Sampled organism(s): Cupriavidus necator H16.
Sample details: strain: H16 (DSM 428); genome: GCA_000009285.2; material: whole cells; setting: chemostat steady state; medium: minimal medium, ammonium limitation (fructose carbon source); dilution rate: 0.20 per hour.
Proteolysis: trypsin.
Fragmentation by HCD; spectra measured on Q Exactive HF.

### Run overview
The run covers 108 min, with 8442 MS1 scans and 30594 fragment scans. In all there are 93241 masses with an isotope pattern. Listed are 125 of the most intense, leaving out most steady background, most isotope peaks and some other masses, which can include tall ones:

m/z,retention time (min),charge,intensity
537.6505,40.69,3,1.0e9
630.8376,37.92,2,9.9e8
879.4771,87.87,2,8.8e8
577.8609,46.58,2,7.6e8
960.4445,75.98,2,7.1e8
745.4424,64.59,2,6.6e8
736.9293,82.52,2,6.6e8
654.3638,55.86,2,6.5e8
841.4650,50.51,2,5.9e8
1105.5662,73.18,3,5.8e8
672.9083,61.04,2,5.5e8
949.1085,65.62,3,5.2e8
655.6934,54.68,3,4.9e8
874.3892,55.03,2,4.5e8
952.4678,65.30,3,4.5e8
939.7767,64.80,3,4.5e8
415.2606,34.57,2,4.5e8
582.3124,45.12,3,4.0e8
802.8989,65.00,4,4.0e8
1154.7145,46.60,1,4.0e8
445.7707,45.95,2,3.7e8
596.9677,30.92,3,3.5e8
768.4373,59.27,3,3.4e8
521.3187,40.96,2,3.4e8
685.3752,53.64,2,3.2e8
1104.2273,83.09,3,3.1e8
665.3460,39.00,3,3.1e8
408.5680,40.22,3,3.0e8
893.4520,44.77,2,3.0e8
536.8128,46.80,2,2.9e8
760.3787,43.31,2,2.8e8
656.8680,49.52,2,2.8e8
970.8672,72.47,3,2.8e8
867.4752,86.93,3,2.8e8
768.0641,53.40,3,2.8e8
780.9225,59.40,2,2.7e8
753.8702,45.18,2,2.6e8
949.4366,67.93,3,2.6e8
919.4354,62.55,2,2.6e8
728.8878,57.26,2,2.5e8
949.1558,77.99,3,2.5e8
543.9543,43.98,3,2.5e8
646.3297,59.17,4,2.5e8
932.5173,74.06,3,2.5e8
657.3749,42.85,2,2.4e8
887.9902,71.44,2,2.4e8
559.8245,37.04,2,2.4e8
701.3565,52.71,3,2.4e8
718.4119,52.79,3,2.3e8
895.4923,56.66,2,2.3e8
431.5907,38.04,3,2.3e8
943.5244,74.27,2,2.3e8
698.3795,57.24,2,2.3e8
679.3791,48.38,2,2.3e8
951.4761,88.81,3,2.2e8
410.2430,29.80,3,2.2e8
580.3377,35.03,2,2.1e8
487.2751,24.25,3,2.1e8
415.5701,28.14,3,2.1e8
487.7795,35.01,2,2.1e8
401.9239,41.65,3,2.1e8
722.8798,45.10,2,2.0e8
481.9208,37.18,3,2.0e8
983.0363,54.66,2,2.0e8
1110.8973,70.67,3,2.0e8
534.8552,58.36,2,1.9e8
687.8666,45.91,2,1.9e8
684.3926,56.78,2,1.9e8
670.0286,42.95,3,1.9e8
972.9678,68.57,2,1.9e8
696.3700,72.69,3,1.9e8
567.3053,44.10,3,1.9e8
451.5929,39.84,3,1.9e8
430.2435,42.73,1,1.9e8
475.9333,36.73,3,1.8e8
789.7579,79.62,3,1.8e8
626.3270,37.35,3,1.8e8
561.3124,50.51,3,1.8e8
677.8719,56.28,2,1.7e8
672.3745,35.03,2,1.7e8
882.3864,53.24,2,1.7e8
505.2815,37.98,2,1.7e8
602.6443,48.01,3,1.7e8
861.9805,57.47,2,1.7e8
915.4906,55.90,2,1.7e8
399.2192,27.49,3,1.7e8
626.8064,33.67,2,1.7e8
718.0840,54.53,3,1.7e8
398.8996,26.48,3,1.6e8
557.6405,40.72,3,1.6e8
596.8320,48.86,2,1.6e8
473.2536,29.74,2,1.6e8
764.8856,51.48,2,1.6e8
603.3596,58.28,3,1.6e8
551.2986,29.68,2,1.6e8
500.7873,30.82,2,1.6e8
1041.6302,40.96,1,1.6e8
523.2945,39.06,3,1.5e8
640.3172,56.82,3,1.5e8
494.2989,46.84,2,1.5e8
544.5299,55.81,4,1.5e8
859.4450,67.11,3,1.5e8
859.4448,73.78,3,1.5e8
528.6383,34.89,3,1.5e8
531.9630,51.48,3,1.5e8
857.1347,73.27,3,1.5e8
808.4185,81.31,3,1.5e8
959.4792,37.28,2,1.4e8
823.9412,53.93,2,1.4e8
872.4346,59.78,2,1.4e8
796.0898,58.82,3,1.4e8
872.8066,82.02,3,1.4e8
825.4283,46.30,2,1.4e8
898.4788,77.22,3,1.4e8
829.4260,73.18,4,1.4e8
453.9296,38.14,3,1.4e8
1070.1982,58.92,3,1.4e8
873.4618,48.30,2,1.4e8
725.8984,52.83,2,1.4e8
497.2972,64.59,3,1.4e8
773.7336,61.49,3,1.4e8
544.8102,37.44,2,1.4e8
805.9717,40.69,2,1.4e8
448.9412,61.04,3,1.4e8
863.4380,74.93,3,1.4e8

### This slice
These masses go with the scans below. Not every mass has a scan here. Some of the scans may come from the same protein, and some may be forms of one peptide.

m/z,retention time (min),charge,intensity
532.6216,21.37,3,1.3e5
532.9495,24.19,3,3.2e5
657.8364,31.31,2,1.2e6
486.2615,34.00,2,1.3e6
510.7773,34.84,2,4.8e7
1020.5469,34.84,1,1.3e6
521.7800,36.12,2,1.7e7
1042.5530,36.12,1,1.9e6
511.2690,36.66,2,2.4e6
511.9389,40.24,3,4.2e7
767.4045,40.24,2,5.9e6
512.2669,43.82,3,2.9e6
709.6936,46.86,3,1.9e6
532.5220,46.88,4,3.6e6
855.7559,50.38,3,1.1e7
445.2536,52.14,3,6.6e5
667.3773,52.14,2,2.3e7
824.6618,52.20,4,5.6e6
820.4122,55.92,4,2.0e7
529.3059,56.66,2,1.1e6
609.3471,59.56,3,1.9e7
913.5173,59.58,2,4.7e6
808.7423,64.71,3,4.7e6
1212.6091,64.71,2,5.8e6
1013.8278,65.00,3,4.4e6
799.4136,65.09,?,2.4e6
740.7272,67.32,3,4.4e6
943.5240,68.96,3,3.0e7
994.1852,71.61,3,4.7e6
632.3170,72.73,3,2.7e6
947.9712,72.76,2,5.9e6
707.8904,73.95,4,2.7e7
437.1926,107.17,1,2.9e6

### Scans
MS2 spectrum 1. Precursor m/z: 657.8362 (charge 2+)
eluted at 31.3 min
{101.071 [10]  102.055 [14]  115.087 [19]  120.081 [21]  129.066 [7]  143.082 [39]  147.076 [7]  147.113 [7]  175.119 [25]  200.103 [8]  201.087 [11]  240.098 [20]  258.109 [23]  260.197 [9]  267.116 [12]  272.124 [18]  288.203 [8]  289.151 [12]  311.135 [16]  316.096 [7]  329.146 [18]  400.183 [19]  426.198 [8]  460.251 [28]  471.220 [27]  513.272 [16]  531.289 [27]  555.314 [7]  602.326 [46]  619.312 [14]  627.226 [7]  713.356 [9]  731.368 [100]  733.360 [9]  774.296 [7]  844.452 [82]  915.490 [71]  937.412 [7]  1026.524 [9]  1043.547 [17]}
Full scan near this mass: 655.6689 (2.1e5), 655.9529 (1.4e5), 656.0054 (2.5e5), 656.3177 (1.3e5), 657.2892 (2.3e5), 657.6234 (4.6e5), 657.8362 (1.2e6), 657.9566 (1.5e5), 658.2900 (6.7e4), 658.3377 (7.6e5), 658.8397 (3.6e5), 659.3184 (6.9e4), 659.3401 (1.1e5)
Peak annotations: y1 175.119, y4 460.251, y5 531.289, y6 602.326, y7 731.368, y8 844.452, y9 915.490, y10 1043.547, b2 143.082, b3 272.124, b4 400.183, b5 471.220, y10-17 1026.524, a2 115.087, int AG 129.066, int QA 200.103, int AE 201.087, int EQ-18 240.098, int EQ 258.109, int AEQ-18 311.135, int AEQ 329.146, imm Q 101.071, imm E 102.055
Call: AAEQAIEAAGIDR, 99%
Source protein: Beta-ketoacyl-[acyl-carrier-protein] synthase III (fabH, Q0K8L9)

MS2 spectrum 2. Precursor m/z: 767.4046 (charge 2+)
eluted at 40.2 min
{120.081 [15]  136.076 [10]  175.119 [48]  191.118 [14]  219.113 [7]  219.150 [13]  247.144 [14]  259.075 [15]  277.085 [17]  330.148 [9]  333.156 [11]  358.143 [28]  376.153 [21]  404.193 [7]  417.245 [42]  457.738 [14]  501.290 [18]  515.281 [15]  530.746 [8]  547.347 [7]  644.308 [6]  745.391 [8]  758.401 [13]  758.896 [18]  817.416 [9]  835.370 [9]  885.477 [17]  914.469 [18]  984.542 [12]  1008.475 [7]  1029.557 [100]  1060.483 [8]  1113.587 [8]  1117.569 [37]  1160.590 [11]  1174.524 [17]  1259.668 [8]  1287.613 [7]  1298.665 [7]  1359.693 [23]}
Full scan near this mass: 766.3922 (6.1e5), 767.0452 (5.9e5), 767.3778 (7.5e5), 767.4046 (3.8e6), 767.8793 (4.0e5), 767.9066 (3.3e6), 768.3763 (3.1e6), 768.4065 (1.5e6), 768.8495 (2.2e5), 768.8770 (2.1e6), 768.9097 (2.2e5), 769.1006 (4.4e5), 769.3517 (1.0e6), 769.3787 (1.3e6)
Peak annotations: y1 175.119, y3 417.245, y8^2+ 501.290, b2 219.113, b3 333.156, b4 404.193, b10 1117.569, b12 1359.693, y7-17 885.477, y9-17 1113.587, y11-17 1298.665, a2 191.118, precursor-18^2+ 758.401, precursor-17^2+ 758.896, imm F 120.081
Call: AFNAEVTLRDIER, 99%
Source protein: Large ribosomal subunit protein uL15 (rplO, Q0K638)
Likely also present: EM[Oxidation]VMPGDNVSITVK [z=2] - b2 277.085, b3 376.153, y5 547.347, y10 1029.557, y12 1259.668

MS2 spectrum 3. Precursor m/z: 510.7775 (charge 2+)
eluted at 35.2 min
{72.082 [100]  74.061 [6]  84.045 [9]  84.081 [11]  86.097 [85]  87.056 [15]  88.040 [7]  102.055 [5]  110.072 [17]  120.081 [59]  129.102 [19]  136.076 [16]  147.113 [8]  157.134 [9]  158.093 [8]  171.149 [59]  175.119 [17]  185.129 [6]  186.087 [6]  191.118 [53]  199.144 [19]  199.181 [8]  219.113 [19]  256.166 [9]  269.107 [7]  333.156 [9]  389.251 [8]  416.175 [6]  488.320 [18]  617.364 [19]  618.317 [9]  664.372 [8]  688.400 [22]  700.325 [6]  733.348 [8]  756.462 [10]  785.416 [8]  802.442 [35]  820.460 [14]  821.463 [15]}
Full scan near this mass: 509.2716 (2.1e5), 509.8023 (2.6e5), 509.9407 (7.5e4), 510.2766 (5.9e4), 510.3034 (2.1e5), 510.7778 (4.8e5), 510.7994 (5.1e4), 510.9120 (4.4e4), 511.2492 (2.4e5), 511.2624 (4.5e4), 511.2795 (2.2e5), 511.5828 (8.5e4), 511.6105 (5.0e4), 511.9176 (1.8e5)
Relative to scan 2, this peptide measures about 513.25 Da lighter. The peaks in common include scan 2's b2, b3 and y1.
Peak annotations: y1 175.119, y3 389.251, y4 488.320, y5 617.364, y6 688.400, y7 802.442, b2 219.113, b3 333.156, b7 733.348, y1-17 158.093, y7-17 785.416, a2 191.118, int NA 186.087, imm V 72.082, imm T 74.061, imm E-18 84.045, imm L/I 86.097, imm N 87.056, imm E 102.055, imm F 120.081
Call: AFNAEVTLR, 99%
Source protein: Large ribosomal subunit protein uL15 (rplO, Q0K638)

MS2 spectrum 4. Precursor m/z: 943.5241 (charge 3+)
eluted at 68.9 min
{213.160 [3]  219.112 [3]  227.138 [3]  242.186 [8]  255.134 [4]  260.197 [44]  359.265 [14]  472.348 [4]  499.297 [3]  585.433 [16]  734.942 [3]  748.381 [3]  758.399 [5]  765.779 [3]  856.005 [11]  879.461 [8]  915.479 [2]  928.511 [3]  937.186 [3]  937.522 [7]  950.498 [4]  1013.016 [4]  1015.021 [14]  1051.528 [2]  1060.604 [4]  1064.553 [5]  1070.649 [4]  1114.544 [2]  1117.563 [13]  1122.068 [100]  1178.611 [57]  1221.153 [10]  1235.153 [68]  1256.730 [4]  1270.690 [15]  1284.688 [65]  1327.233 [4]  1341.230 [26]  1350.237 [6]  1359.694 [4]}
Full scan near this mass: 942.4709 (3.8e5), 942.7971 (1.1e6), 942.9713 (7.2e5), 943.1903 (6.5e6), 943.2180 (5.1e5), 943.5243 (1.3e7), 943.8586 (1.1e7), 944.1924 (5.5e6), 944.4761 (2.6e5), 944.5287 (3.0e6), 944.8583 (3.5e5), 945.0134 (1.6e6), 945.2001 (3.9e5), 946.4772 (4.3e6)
Peak annotations: y2 260.197, y3 359.265, y4 472.348, y5 585.433, y10 1070.649, y13^2+ 734.942, y15^2+ 856.005, b2 219.112, b10 1117.563, b12 1359.694, b13^2+ 758.399, b15^2+ 879.461, b17^2+ 950.498, b18^2+ 1015.021, b19^2+ 1064.553, b20^2+ 1122.068, b21^2+ 1178.611, b22^2+ 1235.153, b23^2+ 1284.688, b24^2+ 1341.230, y2-18 242.186, precursor-18^3+ 937.186, precursor-17^3+ 937.522, int LV 213.160
Call: AFNAEVTLRDIERLEAAEVDLLVLK via the M+1 peak, 99%
Source protein: Large ribosomal subunit protein uL15 (rplO, Q0K638)

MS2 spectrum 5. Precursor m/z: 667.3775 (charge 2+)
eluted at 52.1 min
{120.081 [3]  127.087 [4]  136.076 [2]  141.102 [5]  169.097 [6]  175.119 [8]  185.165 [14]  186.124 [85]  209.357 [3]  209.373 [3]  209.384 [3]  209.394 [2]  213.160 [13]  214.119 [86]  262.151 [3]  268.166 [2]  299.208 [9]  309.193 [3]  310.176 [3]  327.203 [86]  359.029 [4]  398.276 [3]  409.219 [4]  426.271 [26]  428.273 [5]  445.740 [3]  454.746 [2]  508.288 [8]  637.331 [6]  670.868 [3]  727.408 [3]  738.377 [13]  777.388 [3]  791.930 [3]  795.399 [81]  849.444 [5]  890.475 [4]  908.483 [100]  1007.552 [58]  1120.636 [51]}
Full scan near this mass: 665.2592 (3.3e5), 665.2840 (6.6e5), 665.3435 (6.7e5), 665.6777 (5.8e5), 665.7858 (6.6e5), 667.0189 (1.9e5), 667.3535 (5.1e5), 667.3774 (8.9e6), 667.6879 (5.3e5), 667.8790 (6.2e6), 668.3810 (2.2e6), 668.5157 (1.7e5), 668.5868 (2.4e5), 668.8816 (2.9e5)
Peak annotations: y1 175.119, y2 262.151, y3 409.219, y4 508.288, y5 637.331, y6 738.377, y7 795.399, y8 908.483, y8^2+ 454.746, y9 1007.552, y10 1120.636, b2 214.119, b3 327.203, b4 426.271, y7-18 777.388, y8-18 890.475, y8-18^2+ 445.740, b3-18 309.193, b3-17 310.176, a2 186.124, a3 299.208, a4 398.276, int VL-28 185.165, int VL 213.160, imm F 120.081
Call: NVLVIGTEVFSR, 99%
Source protein: Beta-ketoacyl-[acyl-carrier-protein] synthase III (fabH, Q0K8L9)

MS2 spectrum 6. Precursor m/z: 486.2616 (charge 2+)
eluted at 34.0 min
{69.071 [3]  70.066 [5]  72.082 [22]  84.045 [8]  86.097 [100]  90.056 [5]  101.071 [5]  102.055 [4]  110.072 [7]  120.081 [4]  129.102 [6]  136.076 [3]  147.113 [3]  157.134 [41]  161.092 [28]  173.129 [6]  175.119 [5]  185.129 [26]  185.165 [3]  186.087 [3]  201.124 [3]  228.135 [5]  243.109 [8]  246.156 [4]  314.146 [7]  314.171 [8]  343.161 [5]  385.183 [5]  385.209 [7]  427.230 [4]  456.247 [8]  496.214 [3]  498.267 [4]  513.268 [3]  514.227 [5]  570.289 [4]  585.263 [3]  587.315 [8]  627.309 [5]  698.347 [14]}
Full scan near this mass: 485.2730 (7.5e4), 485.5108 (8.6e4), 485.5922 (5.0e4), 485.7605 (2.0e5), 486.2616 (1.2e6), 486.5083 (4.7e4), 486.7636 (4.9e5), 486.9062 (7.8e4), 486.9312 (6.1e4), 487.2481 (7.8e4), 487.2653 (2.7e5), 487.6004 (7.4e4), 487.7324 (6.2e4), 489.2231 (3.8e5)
Peak annotations: y1 90.056, y2 161.092, y7 587.315, b2 185.129, b3 314.171, b4 385.209, b5 456.247, b6 513.268, b7 570.289, b8 698.347, a2 157.134, int GQ 186.087, int GGQ 243.109, int AGGQ 314.146, imm E-18 84.045, imm L/I 86.097, imm Q 101.071, imm E 102.055
Call: AIEAAGGQIAA, 99%
Source protein: Large ribosomal subunit protein uL15 (rplO, Q0K638)

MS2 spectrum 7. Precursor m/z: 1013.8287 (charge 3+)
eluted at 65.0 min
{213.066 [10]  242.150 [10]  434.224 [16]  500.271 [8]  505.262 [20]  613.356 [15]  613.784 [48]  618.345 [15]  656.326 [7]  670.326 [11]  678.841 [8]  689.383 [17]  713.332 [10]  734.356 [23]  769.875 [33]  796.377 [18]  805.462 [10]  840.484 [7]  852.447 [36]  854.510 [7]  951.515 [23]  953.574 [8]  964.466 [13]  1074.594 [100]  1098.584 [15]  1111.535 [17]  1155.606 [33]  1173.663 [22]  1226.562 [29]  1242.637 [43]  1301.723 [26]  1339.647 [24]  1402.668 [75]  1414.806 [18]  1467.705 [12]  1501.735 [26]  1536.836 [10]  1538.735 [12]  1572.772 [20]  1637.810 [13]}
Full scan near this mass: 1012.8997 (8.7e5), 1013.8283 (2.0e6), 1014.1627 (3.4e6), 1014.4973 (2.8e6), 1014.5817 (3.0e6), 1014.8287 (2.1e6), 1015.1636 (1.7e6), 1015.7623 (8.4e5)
Peak annotations: y4 434.224, y5 505.262, y6 618.345, y7 689.383, y8 852.447, y9 951.515, y10 1098.584, y11 1155.606, y12 1242.637, y13 1402.668, y14 1501.735, y15 1572.772, b7 796.377, b9 964.466, b10 1111.535, b11 1226.562, b11^2+ 613.784, b12 1339.647, b12^2+ 670.326, b13 1467.705, b13^2+ 734.356, b14 1538.735, b14^2+ 769.875, b15 1637.810, int LQ 242.150
Call: LGITNHC[Carbamidomethyl]PAFDLQAVC[Carbamidomethyl]SGFVYALATADK, 99%
Source protein: Beta-ketoacyl-[acyl-carrier-protein] synthase III (fabH, Q0K8L9)
Likely also present: LALTDVIQVPTAPIGIYSR [z=2] - b6 613.356, y7 805.462, y10 1074.594, y11 1173.663, y12 1301.723, y13 1414.806

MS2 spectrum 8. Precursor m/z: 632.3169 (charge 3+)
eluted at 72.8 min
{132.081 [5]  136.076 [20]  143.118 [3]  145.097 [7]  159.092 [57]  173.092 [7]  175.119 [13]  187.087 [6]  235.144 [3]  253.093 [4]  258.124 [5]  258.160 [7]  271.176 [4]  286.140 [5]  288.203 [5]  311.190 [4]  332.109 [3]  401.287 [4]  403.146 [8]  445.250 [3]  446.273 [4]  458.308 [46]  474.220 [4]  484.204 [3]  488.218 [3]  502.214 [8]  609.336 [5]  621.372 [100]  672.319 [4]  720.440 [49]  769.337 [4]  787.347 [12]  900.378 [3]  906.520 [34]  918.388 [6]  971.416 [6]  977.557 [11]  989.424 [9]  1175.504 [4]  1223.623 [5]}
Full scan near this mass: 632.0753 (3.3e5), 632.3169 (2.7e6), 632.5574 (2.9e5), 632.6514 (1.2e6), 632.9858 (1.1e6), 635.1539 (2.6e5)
Peak annotations: y1 175.119, y2 288.203, y3 401.287, y4 458.308, y5 621.372, y5^2+ 311.190, y6 720.440, y7 906.520, y8 977.557, y10 1223.623, b2 173.092, b4 403.146, b5 502.214, b7 672.319, b8 787.347, b9 918.388, b10 989.424, b11 1175.504, y2-17 271.176, y7-17^2+ 445.250, b5-18 484.204, b8-18 769.337, b9-18 900.378, b10-18 971.416, a2 145.097, a5 474.220, int AW 258.124, int GLD 286.140, int TDD 332.109, imm Y 136.076, imm W 159.092
Call: ATDDVGLDMAWVYGLIR, 99%
Source protein: Lytic transglycosylase domain-containing protein (H16_A0250, Q0KF19)

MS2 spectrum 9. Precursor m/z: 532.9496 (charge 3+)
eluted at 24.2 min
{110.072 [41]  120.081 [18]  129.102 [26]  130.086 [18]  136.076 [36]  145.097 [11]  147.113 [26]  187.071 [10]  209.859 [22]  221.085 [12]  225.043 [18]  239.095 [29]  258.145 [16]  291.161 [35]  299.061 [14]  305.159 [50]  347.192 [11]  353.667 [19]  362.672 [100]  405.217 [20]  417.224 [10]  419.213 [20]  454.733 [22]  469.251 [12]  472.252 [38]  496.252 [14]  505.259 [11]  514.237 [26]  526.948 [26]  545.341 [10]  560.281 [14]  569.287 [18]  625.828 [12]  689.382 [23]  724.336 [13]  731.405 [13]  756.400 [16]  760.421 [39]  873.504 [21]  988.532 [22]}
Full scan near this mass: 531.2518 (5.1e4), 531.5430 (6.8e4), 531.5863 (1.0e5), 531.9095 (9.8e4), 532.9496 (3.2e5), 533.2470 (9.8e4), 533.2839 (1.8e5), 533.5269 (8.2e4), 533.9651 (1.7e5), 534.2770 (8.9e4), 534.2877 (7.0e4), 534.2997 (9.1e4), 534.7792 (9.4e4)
Peak annotations: y1 147.113, y3 347.192, y6 689.382, y7 760.421, y8 873.504, y9 988.532, b4 472.252, b5^2+ 305.159, b6 724.336, b6^2+ 362.672, b7^2+ 419.213, b8^2+ 454.733, b9^2+ 505.259, b10^2+ 569.287, b11^2+ 625.828, y1-18 129.102, y1-17 130.086, y2-18 258.145, b2-17^2+ 120.081, b6-18^2+ 353.667, b9-18^2+ 496.252, b10-18^2+ 560.281, precursor-18^3+ 526.948, imm H 110.072
Call: RVTN[Deamidated]HDLATQLAEK, 95%
Source protein: Beta-ketoacyl-[acyl-carrier-protein] synthase III (fabH, Q0K8L9)

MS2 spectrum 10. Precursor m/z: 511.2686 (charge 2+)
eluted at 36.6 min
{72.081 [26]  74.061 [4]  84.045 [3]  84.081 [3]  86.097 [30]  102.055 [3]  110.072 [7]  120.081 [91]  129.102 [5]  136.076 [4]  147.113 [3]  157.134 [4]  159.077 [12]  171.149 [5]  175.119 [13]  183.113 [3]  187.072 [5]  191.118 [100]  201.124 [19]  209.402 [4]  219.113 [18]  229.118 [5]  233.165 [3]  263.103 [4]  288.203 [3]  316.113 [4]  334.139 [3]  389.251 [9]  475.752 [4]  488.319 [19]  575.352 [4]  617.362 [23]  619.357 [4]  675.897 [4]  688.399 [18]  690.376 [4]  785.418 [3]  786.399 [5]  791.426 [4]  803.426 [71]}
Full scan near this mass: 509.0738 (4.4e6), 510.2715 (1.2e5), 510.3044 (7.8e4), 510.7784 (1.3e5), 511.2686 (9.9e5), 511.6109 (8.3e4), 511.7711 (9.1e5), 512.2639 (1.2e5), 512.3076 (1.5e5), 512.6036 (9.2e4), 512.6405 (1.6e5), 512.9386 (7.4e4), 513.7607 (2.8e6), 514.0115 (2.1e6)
Relative to scan 3, the neutral mass is about 0.98 Da heavier. Shared peaks include that scan's b2, y1, y3, y4, y5 and y6. Shifted by that mass: that scan's b3 to 334.139, y7 to 803.426.
Peak annotations: y1 175.119, y2 288.203, y3 389.251, y4 488.319, y5 617.362, y6 688.399, y7 803.426, y8^2+ 475.752, b2 219.113, b3 334.139, y7-18 785.418, y7-17 786.399, a2 191.118, int N[Deamidated]A-28 159.077, int VT-18 183.113, int N[Deamidated]A 187.072, int VT 201.124, int EV 229.118, int FN[Deamidated] 263.103, int N[Deamidated]AE 316.113, imm V 72.081, imm T 74.061, imm E-18 84.045, imm L/I 86.097, imm E 102.055, imm F 120.081
Call: AFN[Deamidated]AEVTLR, 99%
Source protein: Large ribosomal subunit protein uL15 (rplO, Q0K638)

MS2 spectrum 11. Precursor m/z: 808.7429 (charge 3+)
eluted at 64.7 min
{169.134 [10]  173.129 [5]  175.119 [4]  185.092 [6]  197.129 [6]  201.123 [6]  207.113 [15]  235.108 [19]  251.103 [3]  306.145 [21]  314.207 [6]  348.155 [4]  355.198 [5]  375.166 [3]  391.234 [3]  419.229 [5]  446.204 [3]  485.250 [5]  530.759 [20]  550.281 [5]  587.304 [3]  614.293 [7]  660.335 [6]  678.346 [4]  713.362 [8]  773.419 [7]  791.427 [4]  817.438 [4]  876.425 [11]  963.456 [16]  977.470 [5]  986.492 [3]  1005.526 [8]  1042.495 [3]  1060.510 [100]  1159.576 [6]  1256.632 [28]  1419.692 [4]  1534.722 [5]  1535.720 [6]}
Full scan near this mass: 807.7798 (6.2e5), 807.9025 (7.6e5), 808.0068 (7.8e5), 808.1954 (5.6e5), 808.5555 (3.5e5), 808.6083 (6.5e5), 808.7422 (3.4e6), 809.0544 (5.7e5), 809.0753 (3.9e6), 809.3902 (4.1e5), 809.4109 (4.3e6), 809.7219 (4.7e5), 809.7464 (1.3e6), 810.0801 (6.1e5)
Peak annotations: y1 175.119, y3 485.250, y4 614.293, y5 713.362, y6 876.425, y7 963.456, y8 1060.510, y8^2+ 530.759, y9 1159.576, y10 1256.632, y11 1419.692, y12 1534.722, b2 235.108, b3 306.145, b4 419.229, b7 678.346, b8 791.427, b10 1005.526, y8-18 1042.495, b7-18 660.335, b8-18 773.419, a2 207.113, a4 391.234, int PV-28 169.134, int IS-28 173.129, int PS 185.092, int PV 197.129, int IS 201.123, int SY 251.103, int TLV 314.207, int PSY 348.155, y12 M+1 1535.720
Call: AYAISATLVDYPVPSYVEYFR, 99%
Source protein: Lytic transglycosylase domain-containing protein (H16_A0250, Q0KF19)

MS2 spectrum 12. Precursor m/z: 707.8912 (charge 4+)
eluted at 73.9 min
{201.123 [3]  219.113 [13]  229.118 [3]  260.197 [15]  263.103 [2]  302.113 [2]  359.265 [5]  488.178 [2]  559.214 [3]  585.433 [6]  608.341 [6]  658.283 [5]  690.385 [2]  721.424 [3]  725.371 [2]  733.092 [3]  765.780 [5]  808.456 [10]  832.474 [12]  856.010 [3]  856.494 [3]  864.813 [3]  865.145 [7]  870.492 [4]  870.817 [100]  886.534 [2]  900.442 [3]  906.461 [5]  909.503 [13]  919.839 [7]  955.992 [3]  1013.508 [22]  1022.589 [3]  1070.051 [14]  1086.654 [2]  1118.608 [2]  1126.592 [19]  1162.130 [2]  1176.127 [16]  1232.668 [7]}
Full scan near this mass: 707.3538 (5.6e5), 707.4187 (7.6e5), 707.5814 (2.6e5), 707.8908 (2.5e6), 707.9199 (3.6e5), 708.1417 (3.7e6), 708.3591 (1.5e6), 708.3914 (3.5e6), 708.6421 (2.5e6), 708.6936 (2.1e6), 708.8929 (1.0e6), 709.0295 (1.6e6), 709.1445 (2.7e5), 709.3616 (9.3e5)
Peak annotations: y2 260.197, y3 359.265, y5 585.433, y15^2+ 856.010, y20^3+ 765.780, y22^3+ 832.474, y23^3+ 870.817, y24^3+ 919.839, b2 219.113, b16-18^2+ 906.461, int VT 201.123, int EV 229.118, int FN[Deamidated] 263.103
Call: AFN[Deamidated]AEVTLRDIERLEAAEVDLLVLK, 60%
Source protein: Large ribosomal subunit protein uL15 (rplO, Q0K638), if the peptide is right

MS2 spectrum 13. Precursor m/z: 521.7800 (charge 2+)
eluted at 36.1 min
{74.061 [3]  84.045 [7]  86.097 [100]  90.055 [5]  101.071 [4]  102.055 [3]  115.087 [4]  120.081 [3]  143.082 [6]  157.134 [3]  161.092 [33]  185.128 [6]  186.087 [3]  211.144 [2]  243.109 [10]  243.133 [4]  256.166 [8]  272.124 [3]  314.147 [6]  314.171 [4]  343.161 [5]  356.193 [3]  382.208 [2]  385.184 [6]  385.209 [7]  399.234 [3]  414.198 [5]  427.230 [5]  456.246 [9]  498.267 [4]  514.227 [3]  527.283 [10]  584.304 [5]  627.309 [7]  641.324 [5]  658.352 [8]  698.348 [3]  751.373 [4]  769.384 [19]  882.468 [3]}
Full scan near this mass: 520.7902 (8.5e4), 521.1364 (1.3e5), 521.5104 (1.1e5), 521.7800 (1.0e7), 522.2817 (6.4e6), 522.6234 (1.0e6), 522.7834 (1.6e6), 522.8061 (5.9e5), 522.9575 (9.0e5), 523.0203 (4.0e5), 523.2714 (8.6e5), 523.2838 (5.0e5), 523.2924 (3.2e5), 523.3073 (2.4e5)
Against scan 6, this peptide measures about 71.04 Da heavier. Recurring here: scan 6's y1 and y2. Moved by the same mass: scan 6's b2 to 256.166 (b3 here), b3 to 385.209 (b4 here), b4 to 456.246 (b5 here), b5 to 527.283 (b6 here), b6 to 584.304 (b7 here).
Peak annotations: y1 90.055, y2 161.092, y8 658.352, b2 143.082, b3 256.166, b4 385.209, b5 456.246, b6 527.283, b7 584.304, b8 641.324, b9 769.384, b10 882.468, b9-18 751.373, a2 115.087, int AI-28 157.134, int AI 185.128, int GQ 186.087, int GGQ 243.109, int IE 243.133, int EAA 272.124, int AGGQ 314.147, int AIE 314.171, int GGQI 356.193, imm E-18 84.045, imm L/I 86.097, imm Q 101.071, imm E 102.055
Call: AAIEAAGGQIAA, 99%
Source protein: Large ribosomal subunit protein uL15 (rplO, Q0K638)

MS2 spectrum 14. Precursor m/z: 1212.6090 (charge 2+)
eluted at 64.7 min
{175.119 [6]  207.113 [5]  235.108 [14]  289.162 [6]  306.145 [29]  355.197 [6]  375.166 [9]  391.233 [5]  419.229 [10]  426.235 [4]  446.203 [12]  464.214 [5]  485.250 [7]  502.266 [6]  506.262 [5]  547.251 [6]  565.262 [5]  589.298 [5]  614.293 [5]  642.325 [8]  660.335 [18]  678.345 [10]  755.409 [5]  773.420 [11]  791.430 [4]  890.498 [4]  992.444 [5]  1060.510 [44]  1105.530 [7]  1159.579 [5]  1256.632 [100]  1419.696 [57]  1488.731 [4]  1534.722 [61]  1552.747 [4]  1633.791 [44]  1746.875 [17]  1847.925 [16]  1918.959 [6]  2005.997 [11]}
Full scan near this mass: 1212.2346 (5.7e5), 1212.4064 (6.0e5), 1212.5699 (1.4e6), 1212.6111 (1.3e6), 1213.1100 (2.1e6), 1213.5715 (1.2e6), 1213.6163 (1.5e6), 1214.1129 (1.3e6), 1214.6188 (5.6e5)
Same neutral mass as scan 11, in a different charge state and at about the same time. The peaks in common include that scan's y1, y3, y4, y8, y9, y10, y11 and y12.
Peak annotations: y1 175.119, y3 485.250, y4 614.293, y8 1060.510, y9 1159.579, y10 1256.632, y11 1419.696, y12 1534.722, y13 1633.791, y14 1746.875, y15 1847.925, y16 1918.959, y17 2005.997, b2 235.108, b3 306.145, b4 419.229, b5 506.262, b7 678.345, b8 791.430, b9 890.498, b7-18 660.335, b8-18 773.420, a2 207.113, a4 391.233
Call: AYAISATLVDYPVPSYVEYFR, 99%
Source protein: Lytic transglycosylase domain-containing protein (H16_A0250, Q0KF19)

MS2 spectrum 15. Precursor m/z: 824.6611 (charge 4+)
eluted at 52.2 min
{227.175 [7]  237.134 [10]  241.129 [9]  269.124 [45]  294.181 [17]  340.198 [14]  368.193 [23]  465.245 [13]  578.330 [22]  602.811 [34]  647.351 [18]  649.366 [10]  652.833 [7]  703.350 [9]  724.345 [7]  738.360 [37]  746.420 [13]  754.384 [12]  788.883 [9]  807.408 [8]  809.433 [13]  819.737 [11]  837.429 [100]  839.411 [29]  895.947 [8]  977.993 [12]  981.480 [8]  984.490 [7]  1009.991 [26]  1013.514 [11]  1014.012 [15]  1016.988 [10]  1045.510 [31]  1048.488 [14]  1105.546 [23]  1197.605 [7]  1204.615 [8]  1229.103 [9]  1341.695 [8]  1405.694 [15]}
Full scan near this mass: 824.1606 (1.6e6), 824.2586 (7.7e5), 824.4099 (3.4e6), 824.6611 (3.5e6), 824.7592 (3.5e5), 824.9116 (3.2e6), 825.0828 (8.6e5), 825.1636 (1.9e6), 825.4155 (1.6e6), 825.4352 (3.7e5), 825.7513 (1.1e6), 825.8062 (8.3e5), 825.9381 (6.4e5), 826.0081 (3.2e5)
Peak annotations: y2 294.181, y6 649.366, y9 1048.488, y12 1405.694, y12^2+ 703.350, y14^2+ 788.883, y15^2+ 839.411, y16^2+ 895.947, y18^2+ 981.480, y19^2+ 1009.991, y20^2+ 1045.510, y24^2+ 1229.103, y24^3+ 819.737, b2 237.134, b4 465.245, b5 578.330, b6 738.360, b7 837.429, b10 1105.546, b11 1204.615, b11^2+ 602.811, y12-64 1341.695, y15-64^2+ 807.408, y19-64^2+ 977.993, y20-64^2+ 1013.514, b20-18^2+ 984.490, a7 809.433, int IL 227.175, int PGN 269.124, int VPGN 368.193, y20-64^2+ M+1 1014.012
Call: HVDILC[Carbamidomethyl]VPGNVAGGNITGNPFLHM[Oxidation]DGQAVFK via the M+2 peak, 99%
Source protein: Beta-ketoacyl-[acyl-carrier-protein] synthase III (fabH, Q0K8L9)

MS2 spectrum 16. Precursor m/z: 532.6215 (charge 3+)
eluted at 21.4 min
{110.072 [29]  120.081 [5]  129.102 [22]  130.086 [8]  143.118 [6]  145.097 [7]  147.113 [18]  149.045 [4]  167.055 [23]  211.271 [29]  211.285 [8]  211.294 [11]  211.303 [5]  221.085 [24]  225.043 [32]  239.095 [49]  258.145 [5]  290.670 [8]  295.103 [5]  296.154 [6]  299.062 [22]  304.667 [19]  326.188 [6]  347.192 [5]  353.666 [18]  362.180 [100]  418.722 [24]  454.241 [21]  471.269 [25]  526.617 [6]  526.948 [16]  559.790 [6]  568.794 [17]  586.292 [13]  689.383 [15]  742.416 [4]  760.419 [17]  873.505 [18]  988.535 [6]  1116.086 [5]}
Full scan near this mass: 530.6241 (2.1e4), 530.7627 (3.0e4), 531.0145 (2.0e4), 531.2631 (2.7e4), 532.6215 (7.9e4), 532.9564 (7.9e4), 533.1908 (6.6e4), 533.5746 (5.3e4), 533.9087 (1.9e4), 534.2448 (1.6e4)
Relative to scan 9, the neutral mass is about 0.98 Da lighter. The peaks in common include that scan's y1, y3, y6, y7, y8 and y9. Moved by the same mass, divided by the ion's charge: that scan's b4 to 471.269, b5^2+ to 304.667, b6^2+ to 362.180, b7^2+ to 418.722, b8^2+ to 454.241.
Peak annotations: y1 147.113, y3 347.192, y6 689.383, y7 760.419, y8 873.505, y9 988.535, b4 471.269, b5^2+ 304.667, b6^2+ 362.180, b7^2+ 418.722, b8^2+ 454.241, b10^2+ 568.794, y1-18 129.102, y1-17 130.086, y2-18 258.145, y7-18 742.416, b2-17^2+ 120.081, b5-17^2+ 296.154, b6-17^2+ 353.666, b10-18^2+ 559.790, precursor-18^3+ 526.617, precursor-17^3+ 526.948, imm H 110.072
Call: RVTNHDLATQLAEK, 99%
Source protein: Beta-ketoacyl-[acyl-carrier-protein] synthase III (fabH, Q0K8L9)

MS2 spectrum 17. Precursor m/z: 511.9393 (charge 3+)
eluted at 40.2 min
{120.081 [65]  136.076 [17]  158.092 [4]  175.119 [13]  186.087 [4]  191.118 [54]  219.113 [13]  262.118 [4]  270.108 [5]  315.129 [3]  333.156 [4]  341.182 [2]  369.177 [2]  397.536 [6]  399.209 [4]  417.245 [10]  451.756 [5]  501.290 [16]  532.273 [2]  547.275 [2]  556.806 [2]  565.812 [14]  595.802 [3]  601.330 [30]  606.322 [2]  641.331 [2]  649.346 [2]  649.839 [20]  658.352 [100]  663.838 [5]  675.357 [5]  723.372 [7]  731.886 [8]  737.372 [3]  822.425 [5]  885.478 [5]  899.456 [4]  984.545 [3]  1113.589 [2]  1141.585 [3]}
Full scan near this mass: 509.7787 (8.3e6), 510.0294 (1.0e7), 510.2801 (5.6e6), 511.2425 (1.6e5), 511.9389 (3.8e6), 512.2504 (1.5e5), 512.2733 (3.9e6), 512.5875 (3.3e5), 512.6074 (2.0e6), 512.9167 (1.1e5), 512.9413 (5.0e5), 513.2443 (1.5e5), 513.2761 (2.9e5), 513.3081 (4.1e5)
Same neutral mass as scan 2, in a different charge state and at about the same time. The peaks in common include scan 2's b2, b3, y1, y3 and y8^2+.
Peak annotations: y1 175.119, y3 417.245, y4 532.273, y7^2+ 451.756, y8^2+ 501.290, y9^2+ 565.812, y10^2+ 601.330, y11^2+ 658.352, y12^2+ 731.886, b2 219.113, b3 333.156, y1-17 158.092, y7-17 885.478, y9-17 1113.589, y9-18^2+ 556.806, y11-18^2+ 649.346, y11-17^2+ 649.839, y12-17^2+ 723.372, a2 191.118, int NA 186.087, int FN 262.118, int NAE 315.129, imm F 120.081
Call: AFNAEVTLRDIER, 99%
Source protein: Large ribosomal subunit protein uL15 (rplO, Q0K638)

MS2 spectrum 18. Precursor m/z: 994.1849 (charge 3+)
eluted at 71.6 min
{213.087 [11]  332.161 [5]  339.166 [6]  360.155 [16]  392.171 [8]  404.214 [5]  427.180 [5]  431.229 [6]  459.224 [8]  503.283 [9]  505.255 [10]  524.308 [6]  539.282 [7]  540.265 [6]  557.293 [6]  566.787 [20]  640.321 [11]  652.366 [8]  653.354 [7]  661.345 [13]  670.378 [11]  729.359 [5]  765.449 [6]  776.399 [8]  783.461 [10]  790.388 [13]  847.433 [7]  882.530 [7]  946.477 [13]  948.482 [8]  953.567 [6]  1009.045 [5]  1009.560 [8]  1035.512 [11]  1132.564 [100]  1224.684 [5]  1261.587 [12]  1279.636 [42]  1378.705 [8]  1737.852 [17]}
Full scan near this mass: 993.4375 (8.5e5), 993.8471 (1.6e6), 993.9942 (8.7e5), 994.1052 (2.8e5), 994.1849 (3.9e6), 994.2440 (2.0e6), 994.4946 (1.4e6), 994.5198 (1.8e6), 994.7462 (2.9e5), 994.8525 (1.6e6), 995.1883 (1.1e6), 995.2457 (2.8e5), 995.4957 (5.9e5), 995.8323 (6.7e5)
Peak annotations: y3 404.214, y4 503.283, y6 776.399, y7 847.433, y8 948.482, y9 1035.512, y10 1132.564, y10^2+ 566.787, y11 1279.636, y11^2+ 640.321, y12 1378.705, y15 1737.852, b5 557.293, b6 670.378, b7 783.461, b8 882.530, b9 953.567, b4-17 427.180, b5-18 539.282, b5-17 540.265, b6-18 652.366, b6-17 653.354, b7-18 765.449, b12-18 1224.684, int PD 213.087, int FPS 332.161, int PDF 360.155, int VFPS 431.229, int PDFV 459.224
Call: QSIDLIIVATSTPDFVFPSTAC[Carbamidomethyl]IVQEK via the M+1 peak, 99%
Source protein: Beta-ketoacyl-[acyl-carrier-protein] synthase III (fabH, Q0K8L9)

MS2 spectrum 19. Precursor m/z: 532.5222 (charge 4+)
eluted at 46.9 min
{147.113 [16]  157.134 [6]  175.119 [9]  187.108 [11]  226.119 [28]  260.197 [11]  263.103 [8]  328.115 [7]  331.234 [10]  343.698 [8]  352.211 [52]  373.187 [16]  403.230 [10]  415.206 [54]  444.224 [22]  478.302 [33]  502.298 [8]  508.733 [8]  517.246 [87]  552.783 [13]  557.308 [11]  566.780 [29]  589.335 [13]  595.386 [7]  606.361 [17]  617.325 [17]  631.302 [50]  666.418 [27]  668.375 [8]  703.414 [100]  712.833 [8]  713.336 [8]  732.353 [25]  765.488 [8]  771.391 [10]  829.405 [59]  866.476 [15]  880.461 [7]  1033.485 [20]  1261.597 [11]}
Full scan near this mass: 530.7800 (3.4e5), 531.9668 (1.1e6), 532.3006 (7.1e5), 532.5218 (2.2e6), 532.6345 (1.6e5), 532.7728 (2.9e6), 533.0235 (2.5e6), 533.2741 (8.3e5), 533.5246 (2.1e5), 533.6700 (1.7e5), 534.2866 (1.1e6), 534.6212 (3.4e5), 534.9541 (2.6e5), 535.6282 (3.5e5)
Peak annotations: y1 147.113, y2 260.197, y3 331.234, y4 478.302, y5 606.361, y6 703.414, y6^2+ 352.211, y7 866.476, b6 771.391, b8 1033.485, b8^2+ 517.246, b9^2+ 566.780, b10 1261.597, b10^2+ 631.302, b11^2+ 712.833, y5-17 589.335, y6-17^2+ 343.698, b8-17^2+ 508.733, int PQ 226.119, int FD 263.103, int PQF 373.187, int PQFA 444.224, int PQFAL 557.308, b11^2+ M+1 713.336
Call: KRDWANFDVEYPQFALK, 99%
Source protein: Lytic transglycosylase domain-containing protein (H16_A0250, Q0KF19)

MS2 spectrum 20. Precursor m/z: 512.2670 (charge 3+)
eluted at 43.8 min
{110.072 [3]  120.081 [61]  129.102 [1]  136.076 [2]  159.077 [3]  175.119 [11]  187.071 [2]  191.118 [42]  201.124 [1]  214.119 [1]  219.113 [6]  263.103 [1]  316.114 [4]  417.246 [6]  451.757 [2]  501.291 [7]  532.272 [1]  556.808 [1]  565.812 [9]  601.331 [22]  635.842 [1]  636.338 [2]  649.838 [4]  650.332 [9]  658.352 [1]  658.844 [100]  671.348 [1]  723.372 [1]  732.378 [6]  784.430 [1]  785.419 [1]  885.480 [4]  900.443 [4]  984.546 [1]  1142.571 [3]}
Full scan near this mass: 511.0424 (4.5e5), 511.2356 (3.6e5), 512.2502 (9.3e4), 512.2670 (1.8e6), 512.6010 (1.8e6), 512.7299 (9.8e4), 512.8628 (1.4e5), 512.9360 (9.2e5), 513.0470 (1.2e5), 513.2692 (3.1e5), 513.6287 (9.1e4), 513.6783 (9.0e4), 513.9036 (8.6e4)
Relative to scan 17, this peptide measures about 0.98 Da heavier. Shared peaks include scan 17's b2, y1, y3, y4, y7^2+, y8^2+, y9^2+ and y10^2+. Shifted by that mass, divided by the ion's charge: that scan's y11^2+ to 658.844, y12^2+ to 732.378.
Peak annotations: y1 175.119, y3 417.246, y4 532.272, y7^2+ 451.757, y8^2+ 501.291, y9^2+ 565.812, y10^2+ 601.331, y11^2+ 658.844, y12^2+ 732.378, b2 219.113, y5-17 671.348, y6-17 784.430, y7-17 885.480, y8-17 984.546, y9-18^2+ 556.808, y11-18^2+ 649.838, y11-17^2+ 650.332, y12-18^2+ 723.372, a2 191.118, int N[Deamidated]A-28 159.077, int N[Deamidated]A 187.071, int VT 201.124, int FN[Deamidated] 263.103, int N[Deamidated]AE 316.114, imm F 120.081
Call: AFN[Deamidated]AEVTLRDIER, 99%
Source protein: Large ribosomal subunit protein uL15 (rplO, Q0K638)

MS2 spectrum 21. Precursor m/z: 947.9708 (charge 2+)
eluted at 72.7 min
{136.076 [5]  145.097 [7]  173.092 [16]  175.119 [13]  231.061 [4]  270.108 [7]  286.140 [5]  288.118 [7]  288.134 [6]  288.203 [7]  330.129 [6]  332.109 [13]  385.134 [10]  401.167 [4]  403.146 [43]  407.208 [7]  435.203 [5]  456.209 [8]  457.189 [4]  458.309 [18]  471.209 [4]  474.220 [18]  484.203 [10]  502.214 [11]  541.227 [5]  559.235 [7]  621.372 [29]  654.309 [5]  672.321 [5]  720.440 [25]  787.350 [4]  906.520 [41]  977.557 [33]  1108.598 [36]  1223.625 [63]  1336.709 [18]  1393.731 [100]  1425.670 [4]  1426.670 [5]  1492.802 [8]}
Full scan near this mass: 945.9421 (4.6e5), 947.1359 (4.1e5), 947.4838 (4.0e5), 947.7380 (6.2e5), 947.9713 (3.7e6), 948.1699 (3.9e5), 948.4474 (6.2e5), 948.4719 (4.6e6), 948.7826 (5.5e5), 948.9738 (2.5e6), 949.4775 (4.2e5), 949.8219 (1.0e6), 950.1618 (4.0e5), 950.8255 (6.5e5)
The same neutral mass as scan 8, in a different charge state and at about the same time. Recurring here: scan 8's y1, y2, y4, y5, y6, y7, y8 and y10.
Peak annotations: y1 175.119, y2 288.203, y4 458.309, y5 621.372, y6 720.440, y7 906.520, y8 977.557, y9 1108.598, y10 1223.625, y11 1336.709, y12 1393.731, y13 1492.802, b2 173.092, b3 288.118, b4 403.146, b5 502.214, b6 559.235, b7 672.321, b8 787.350, b3-18 270.108, b4-18 385.134, b5-18 484.203, b6-18 541.227, b7-18 654.309, a2 145.097, a5 474.220, int DD 231.061, int GLD 286.140, int DDV 330.129, int TDD 332.109, imm Y 136.076
Call: ATDDVGLDMAWVYGLIR, 99%
Source protein: Lytic transglycosylase domain-containing protein (H16_A0250, Q0KF19)

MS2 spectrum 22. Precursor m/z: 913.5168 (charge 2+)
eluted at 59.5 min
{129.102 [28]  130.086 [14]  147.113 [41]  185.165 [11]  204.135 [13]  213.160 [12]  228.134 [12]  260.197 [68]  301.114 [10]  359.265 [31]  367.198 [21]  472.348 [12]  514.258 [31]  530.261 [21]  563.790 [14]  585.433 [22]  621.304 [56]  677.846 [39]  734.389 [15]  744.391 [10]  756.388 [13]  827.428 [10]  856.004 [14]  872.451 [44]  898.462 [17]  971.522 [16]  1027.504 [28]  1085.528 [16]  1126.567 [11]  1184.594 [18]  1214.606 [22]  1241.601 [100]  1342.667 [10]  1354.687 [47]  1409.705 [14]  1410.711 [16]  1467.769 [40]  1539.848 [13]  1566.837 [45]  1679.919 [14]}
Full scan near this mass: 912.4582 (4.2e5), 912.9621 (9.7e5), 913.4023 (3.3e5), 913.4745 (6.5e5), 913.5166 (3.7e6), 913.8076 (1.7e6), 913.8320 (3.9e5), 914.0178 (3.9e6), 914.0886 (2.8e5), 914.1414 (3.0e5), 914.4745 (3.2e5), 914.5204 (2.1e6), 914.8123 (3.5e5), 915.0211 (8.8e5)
Peak annotations: y1 147.113, y2 260.197, y3 359.265, y4 472.348, y5 585.433, y15^2+ 856.004, b4 514.258, b6 756.388, b7 827.428, b8 898.462, b9 1027.504, b10 1126.567, b10^2+ 563.790, b11 1241.601, b11^2+ 621.304, b12 1354.687, b12^2+ 677.846, b13 1467.769, b13^2+ 734.389, b14 1566.837, b15 1679.919, y1-18 129.102, y1-17 130.086, int LV-28 185.165, int LV 213.160
Call: DIERLEAAEVDLLVLK, 99%
Source protein: Large ribosomal subunit protein uL15 (rplO, Q0K638)

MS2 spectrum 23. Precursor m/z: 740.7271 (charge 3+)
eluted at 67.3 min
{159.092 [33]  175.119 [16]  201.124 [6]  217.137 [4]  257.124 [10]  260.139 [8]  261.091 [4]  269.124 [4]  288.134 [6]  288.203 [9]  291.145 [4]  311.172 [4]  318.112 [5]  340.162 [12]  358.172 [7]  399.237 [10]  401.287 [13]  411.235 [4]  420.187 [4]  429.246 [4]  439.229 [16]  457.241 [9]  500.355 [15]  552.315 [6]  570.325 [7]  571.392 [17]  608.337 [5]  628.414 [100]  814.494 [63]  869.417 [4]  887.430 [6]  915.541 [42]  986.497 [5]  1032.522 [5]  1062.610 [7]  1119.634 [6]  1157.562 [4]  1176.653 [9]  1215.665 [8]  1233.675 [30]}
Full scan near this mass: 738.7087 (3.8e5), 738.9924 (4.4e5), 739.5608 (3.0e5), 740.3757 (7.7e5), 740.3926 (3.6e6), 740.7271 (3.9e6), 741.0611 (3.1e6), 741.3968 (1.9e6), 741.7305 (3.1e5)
Peak annotations: y1 175.119, y2 288.203, y3 401.287, y4 500.355, y5 571.392, y6 628.414, y7 814.494, y8 915.541, y9 1062.610, y10 1119.634, y11 1176.653, y12 1233.675, b3 257.124, b4 358.172, b5 457.241, b6 570.325, b9 887.430, b10 986.497, b13 1157.562, y7-17^2+ 399.237, y12-18 1215.665, y12-18^2+ 608.337, b4-18 340.162, b5-18 439.229, b6-18 552.315, b9-18 869.417, a5 429.246, int TV 201.124, int TW-28 260.139, int ME 261.091, int TW 288.134, int MEG 318.112, imm W 159.092
Call: AGQTVLMEGVGGGFTWGAVLLR via the M+1 peak, 99%
Source protein: Beta-ketoacyl-[acyl-carrier-protein] synthase III (fabH, Q0K8L9)

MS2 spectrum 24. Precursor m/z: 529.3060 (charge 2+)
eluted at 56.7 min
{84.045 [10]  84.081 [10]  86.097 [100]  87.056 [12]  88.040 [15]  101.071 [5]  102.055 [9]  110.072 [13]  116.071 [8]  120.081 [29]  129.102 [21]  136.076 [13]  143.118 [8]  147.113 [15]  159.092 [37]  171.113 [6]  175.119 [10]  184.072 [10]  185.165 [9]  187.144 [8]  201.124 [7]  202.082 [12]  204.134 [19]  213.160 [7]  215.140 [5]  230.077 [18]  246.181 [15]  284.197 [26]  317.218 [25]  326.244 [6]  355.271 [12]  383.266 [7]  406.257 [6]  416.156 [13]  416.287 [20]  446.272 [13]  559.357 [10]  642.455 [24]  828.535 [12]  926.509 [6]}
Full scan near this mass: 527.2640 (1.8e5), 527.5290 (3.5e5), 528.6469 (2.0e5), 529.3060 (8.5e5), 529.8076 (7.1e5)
Peak annotations: y1 147.113, y2 204.134, y3 317.218, y4 416.287, y6 642.455, y7 828.535, b2 230.077, b3 416.156, y1-18 129.102, y7-17^2+ 406.257, a1 87.056, a2 202.082, int LG-28 143.118, int LG 171.113, int LV-28 185.165, int LV 213.160, int LLV 326.244, int LVLG 383.266, imm K-17 84.081, imm L/I 86.097, imm D 88.040, imm W 159.092
Call: NDWLLVLGK, 99%
Source protein: Lytic transglycosylase domain-containing protein (H16_A0250, Q0KF19)

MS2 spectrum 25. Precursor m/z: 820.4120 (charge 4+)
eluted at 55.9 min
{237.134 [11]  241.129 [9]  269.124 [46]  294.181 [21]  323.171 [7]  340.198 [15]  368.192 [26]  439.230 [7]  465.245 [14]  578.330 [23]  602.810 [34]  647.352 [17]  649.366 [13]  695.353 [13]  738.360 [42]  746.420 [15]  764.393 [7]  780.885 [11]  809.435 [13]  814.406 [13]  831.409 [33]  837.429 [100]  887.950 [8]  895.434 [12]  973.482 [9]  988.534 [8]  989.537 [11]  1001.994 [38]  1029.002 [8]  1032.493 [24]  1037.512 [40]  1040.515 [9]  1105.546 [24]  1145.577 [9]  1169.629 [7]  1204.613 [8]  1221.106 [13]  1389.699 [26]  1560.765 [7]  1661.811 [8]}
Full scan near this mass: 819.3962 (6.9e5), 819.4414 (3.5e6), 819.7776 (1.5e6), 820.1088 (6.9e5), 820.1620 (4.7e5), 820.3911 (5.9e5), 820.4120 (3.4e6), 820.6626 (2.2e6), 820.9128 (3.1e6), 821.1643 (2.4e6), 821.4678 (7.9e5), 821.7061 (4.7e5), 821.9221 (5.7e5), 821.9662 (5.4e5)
Peak annotations: y2 294.181, y6 649.366, y7 764.393, y8 895.434, y9 1032.493, y10 1145.577, y14 1560.765, y14^2+ 780.885, y15 1661.811, y15^2+ 831.409, y18^2+ 973.482, y19^2+ 1001.994, y20^2+ 1037.512, y24^2+ 1221.106, y24^3+ 814.406, b2 237.134, b4 465.245, b5 578.330, b6 738.360, b7 837.429, b10 1105.546, b11 1204.613, b11^2+ 602.810, b14 1389.699, b14^2+ 695.353, b18^2+ 887.950, y20-17^2+ 1029.002, a7 809.435, int PGN 269.124, int VPGN 368.192, int PGNVA 439.230
Call: HVDILC[Carbamidomethyl]VPGNVAGGNITGNPFLHMDGQAVFK via the M+1 peak, 99%
Source protein: Beta-ketoacyl-[acyl-carrier-protein] synthase III (fabH, Q0K8L9)

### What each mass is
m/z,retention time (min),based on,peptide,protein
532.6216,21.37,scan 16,RVTNHDLATQLAEK,fabH
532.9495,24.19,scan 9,RVTN[Deamidated]HDLATQLAEK,fabH
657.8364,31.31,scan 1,AAEQAIEAAGIDR,fabH
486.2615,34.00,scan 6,AIEAAGGQIAA,rplO
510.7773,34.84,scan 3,AFNAEVTLR,rplO
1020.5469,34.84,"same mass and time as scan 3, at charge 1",AFNAEVTLR,rplO
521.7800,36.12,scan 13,AAIEAAGGQIAA,rplO
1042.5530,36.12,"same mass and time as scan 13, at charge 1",AAIEAAGGQIAA,rplO
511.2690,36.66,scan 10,AFN[Deamidated]AEVTLR,rplO
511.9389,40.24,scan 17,AFNAEVTLRDIER,rplO
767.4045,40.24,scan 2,AFNAEVTLRDIER,rplO
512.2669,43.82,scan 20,AFN[Deamidated]AEVTLRDIER,rplO
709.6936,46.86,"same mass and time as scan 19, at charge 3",KRDWANFDVEYPQFALK,Lytic transglycosylase domain-containing protein (Q0KF19)
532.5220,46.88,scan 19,KRDWANFDVEYPQFALK,Lytic transglycosylase domain-containing protein (Q0KF19)
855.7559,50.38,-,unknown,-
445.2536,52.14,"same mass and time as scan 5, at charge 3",NVLVIGTEVFSR,fabH
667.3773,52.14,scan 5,NVLVIGTEVFSR,fabH
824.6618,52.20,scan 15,HVDILC[Carbamidomethyl]VPGNVAGGNITGNPFLHM[Oxidation]DGQAVFK via the M+2 peak,fabH
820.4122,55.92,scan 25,HVDILC[Carbamidomethyl]VPGNVAGGNITGNPFLHMDGQAVFK via the M+1 peak,fabH
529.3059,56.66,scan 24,NDWLLVLGK,Lytic transglycosylase domain-containing protein (Q0KF19)
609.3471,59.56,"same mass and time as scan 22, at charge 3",DIERLEAAEVDLLVLK,rplO
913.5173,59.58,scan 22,DIERLEAAEVDLLVLK,rplO
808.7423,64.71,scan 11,AYAISATLVDYPVPSYVEYFR,Lytic transglycosylase domain-containing protein (Q0KF19)
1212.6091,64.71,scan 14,AYAISATLVDYPVPSYVEYFR,Lytic transglycosylase domain-containing protein (Q0KF19)
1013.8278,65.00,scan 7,LGITNHC[Carbamidomethyl]PAFDLQAVC[Carbamidomethyl]SGFVYALATADK,fabH
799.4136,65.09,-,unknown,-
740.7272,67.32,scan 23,AGQTVLMEGVGGGFTWGAVLLR via the M+1 peak,fabH
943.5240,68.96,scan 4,AFNAEVTLRDIERLEAAEVDLLVLK via the M+1 peak,rplO
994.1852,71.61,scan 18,QSIDLIIVATSTPDFVFPSTAC[Carbamidomethyl]IVQEK via the M+1 peak,fabH
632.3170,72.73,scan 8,ATDDVGLDMAWVYGLIR,Lytic transglycosylase domain-containing protein (Q0KF19)
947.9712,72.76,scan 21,ATDDVGLDMAWVYGLIR,Lytic transglycosylase domain-containing protein (Q0KF19)
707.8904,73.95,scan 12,AFN[Deamidated]AEVTLRDIERLEAAEVDLLVLK (uncertain),"rplO, if the peptide is right"
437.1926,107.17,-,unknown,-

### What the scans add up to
- Scans 1, 5, 7, 9, 15, 16, 18, 23 and 25: 7 peptides of Beta-ketoacyl-[acyl-carrier-protein] synthase III (fabH, Q0K8L9). These scans cover residues 18-31, 65-132, 141-152, 193-223 and 304-325 of its 326 residues.
- Scans 2, 3, 4, 6, 10, 13, 17, 20 and 22: 6 peptides of Large ribosomal subunit protein uL15 (rplO, Q0K638). These scans cover residues 72-96 and 133-144 of its 144 residues. Scan 12 may belong here too.
- Scans 8, 11, 14, 19, 21 and 24: 4 peptides of Lytic transglycosylase domain-containing protein (H16_A0250, Q0KF19). These scans cover residues 67-87, 126-151 and 484-500 of its 650 residues.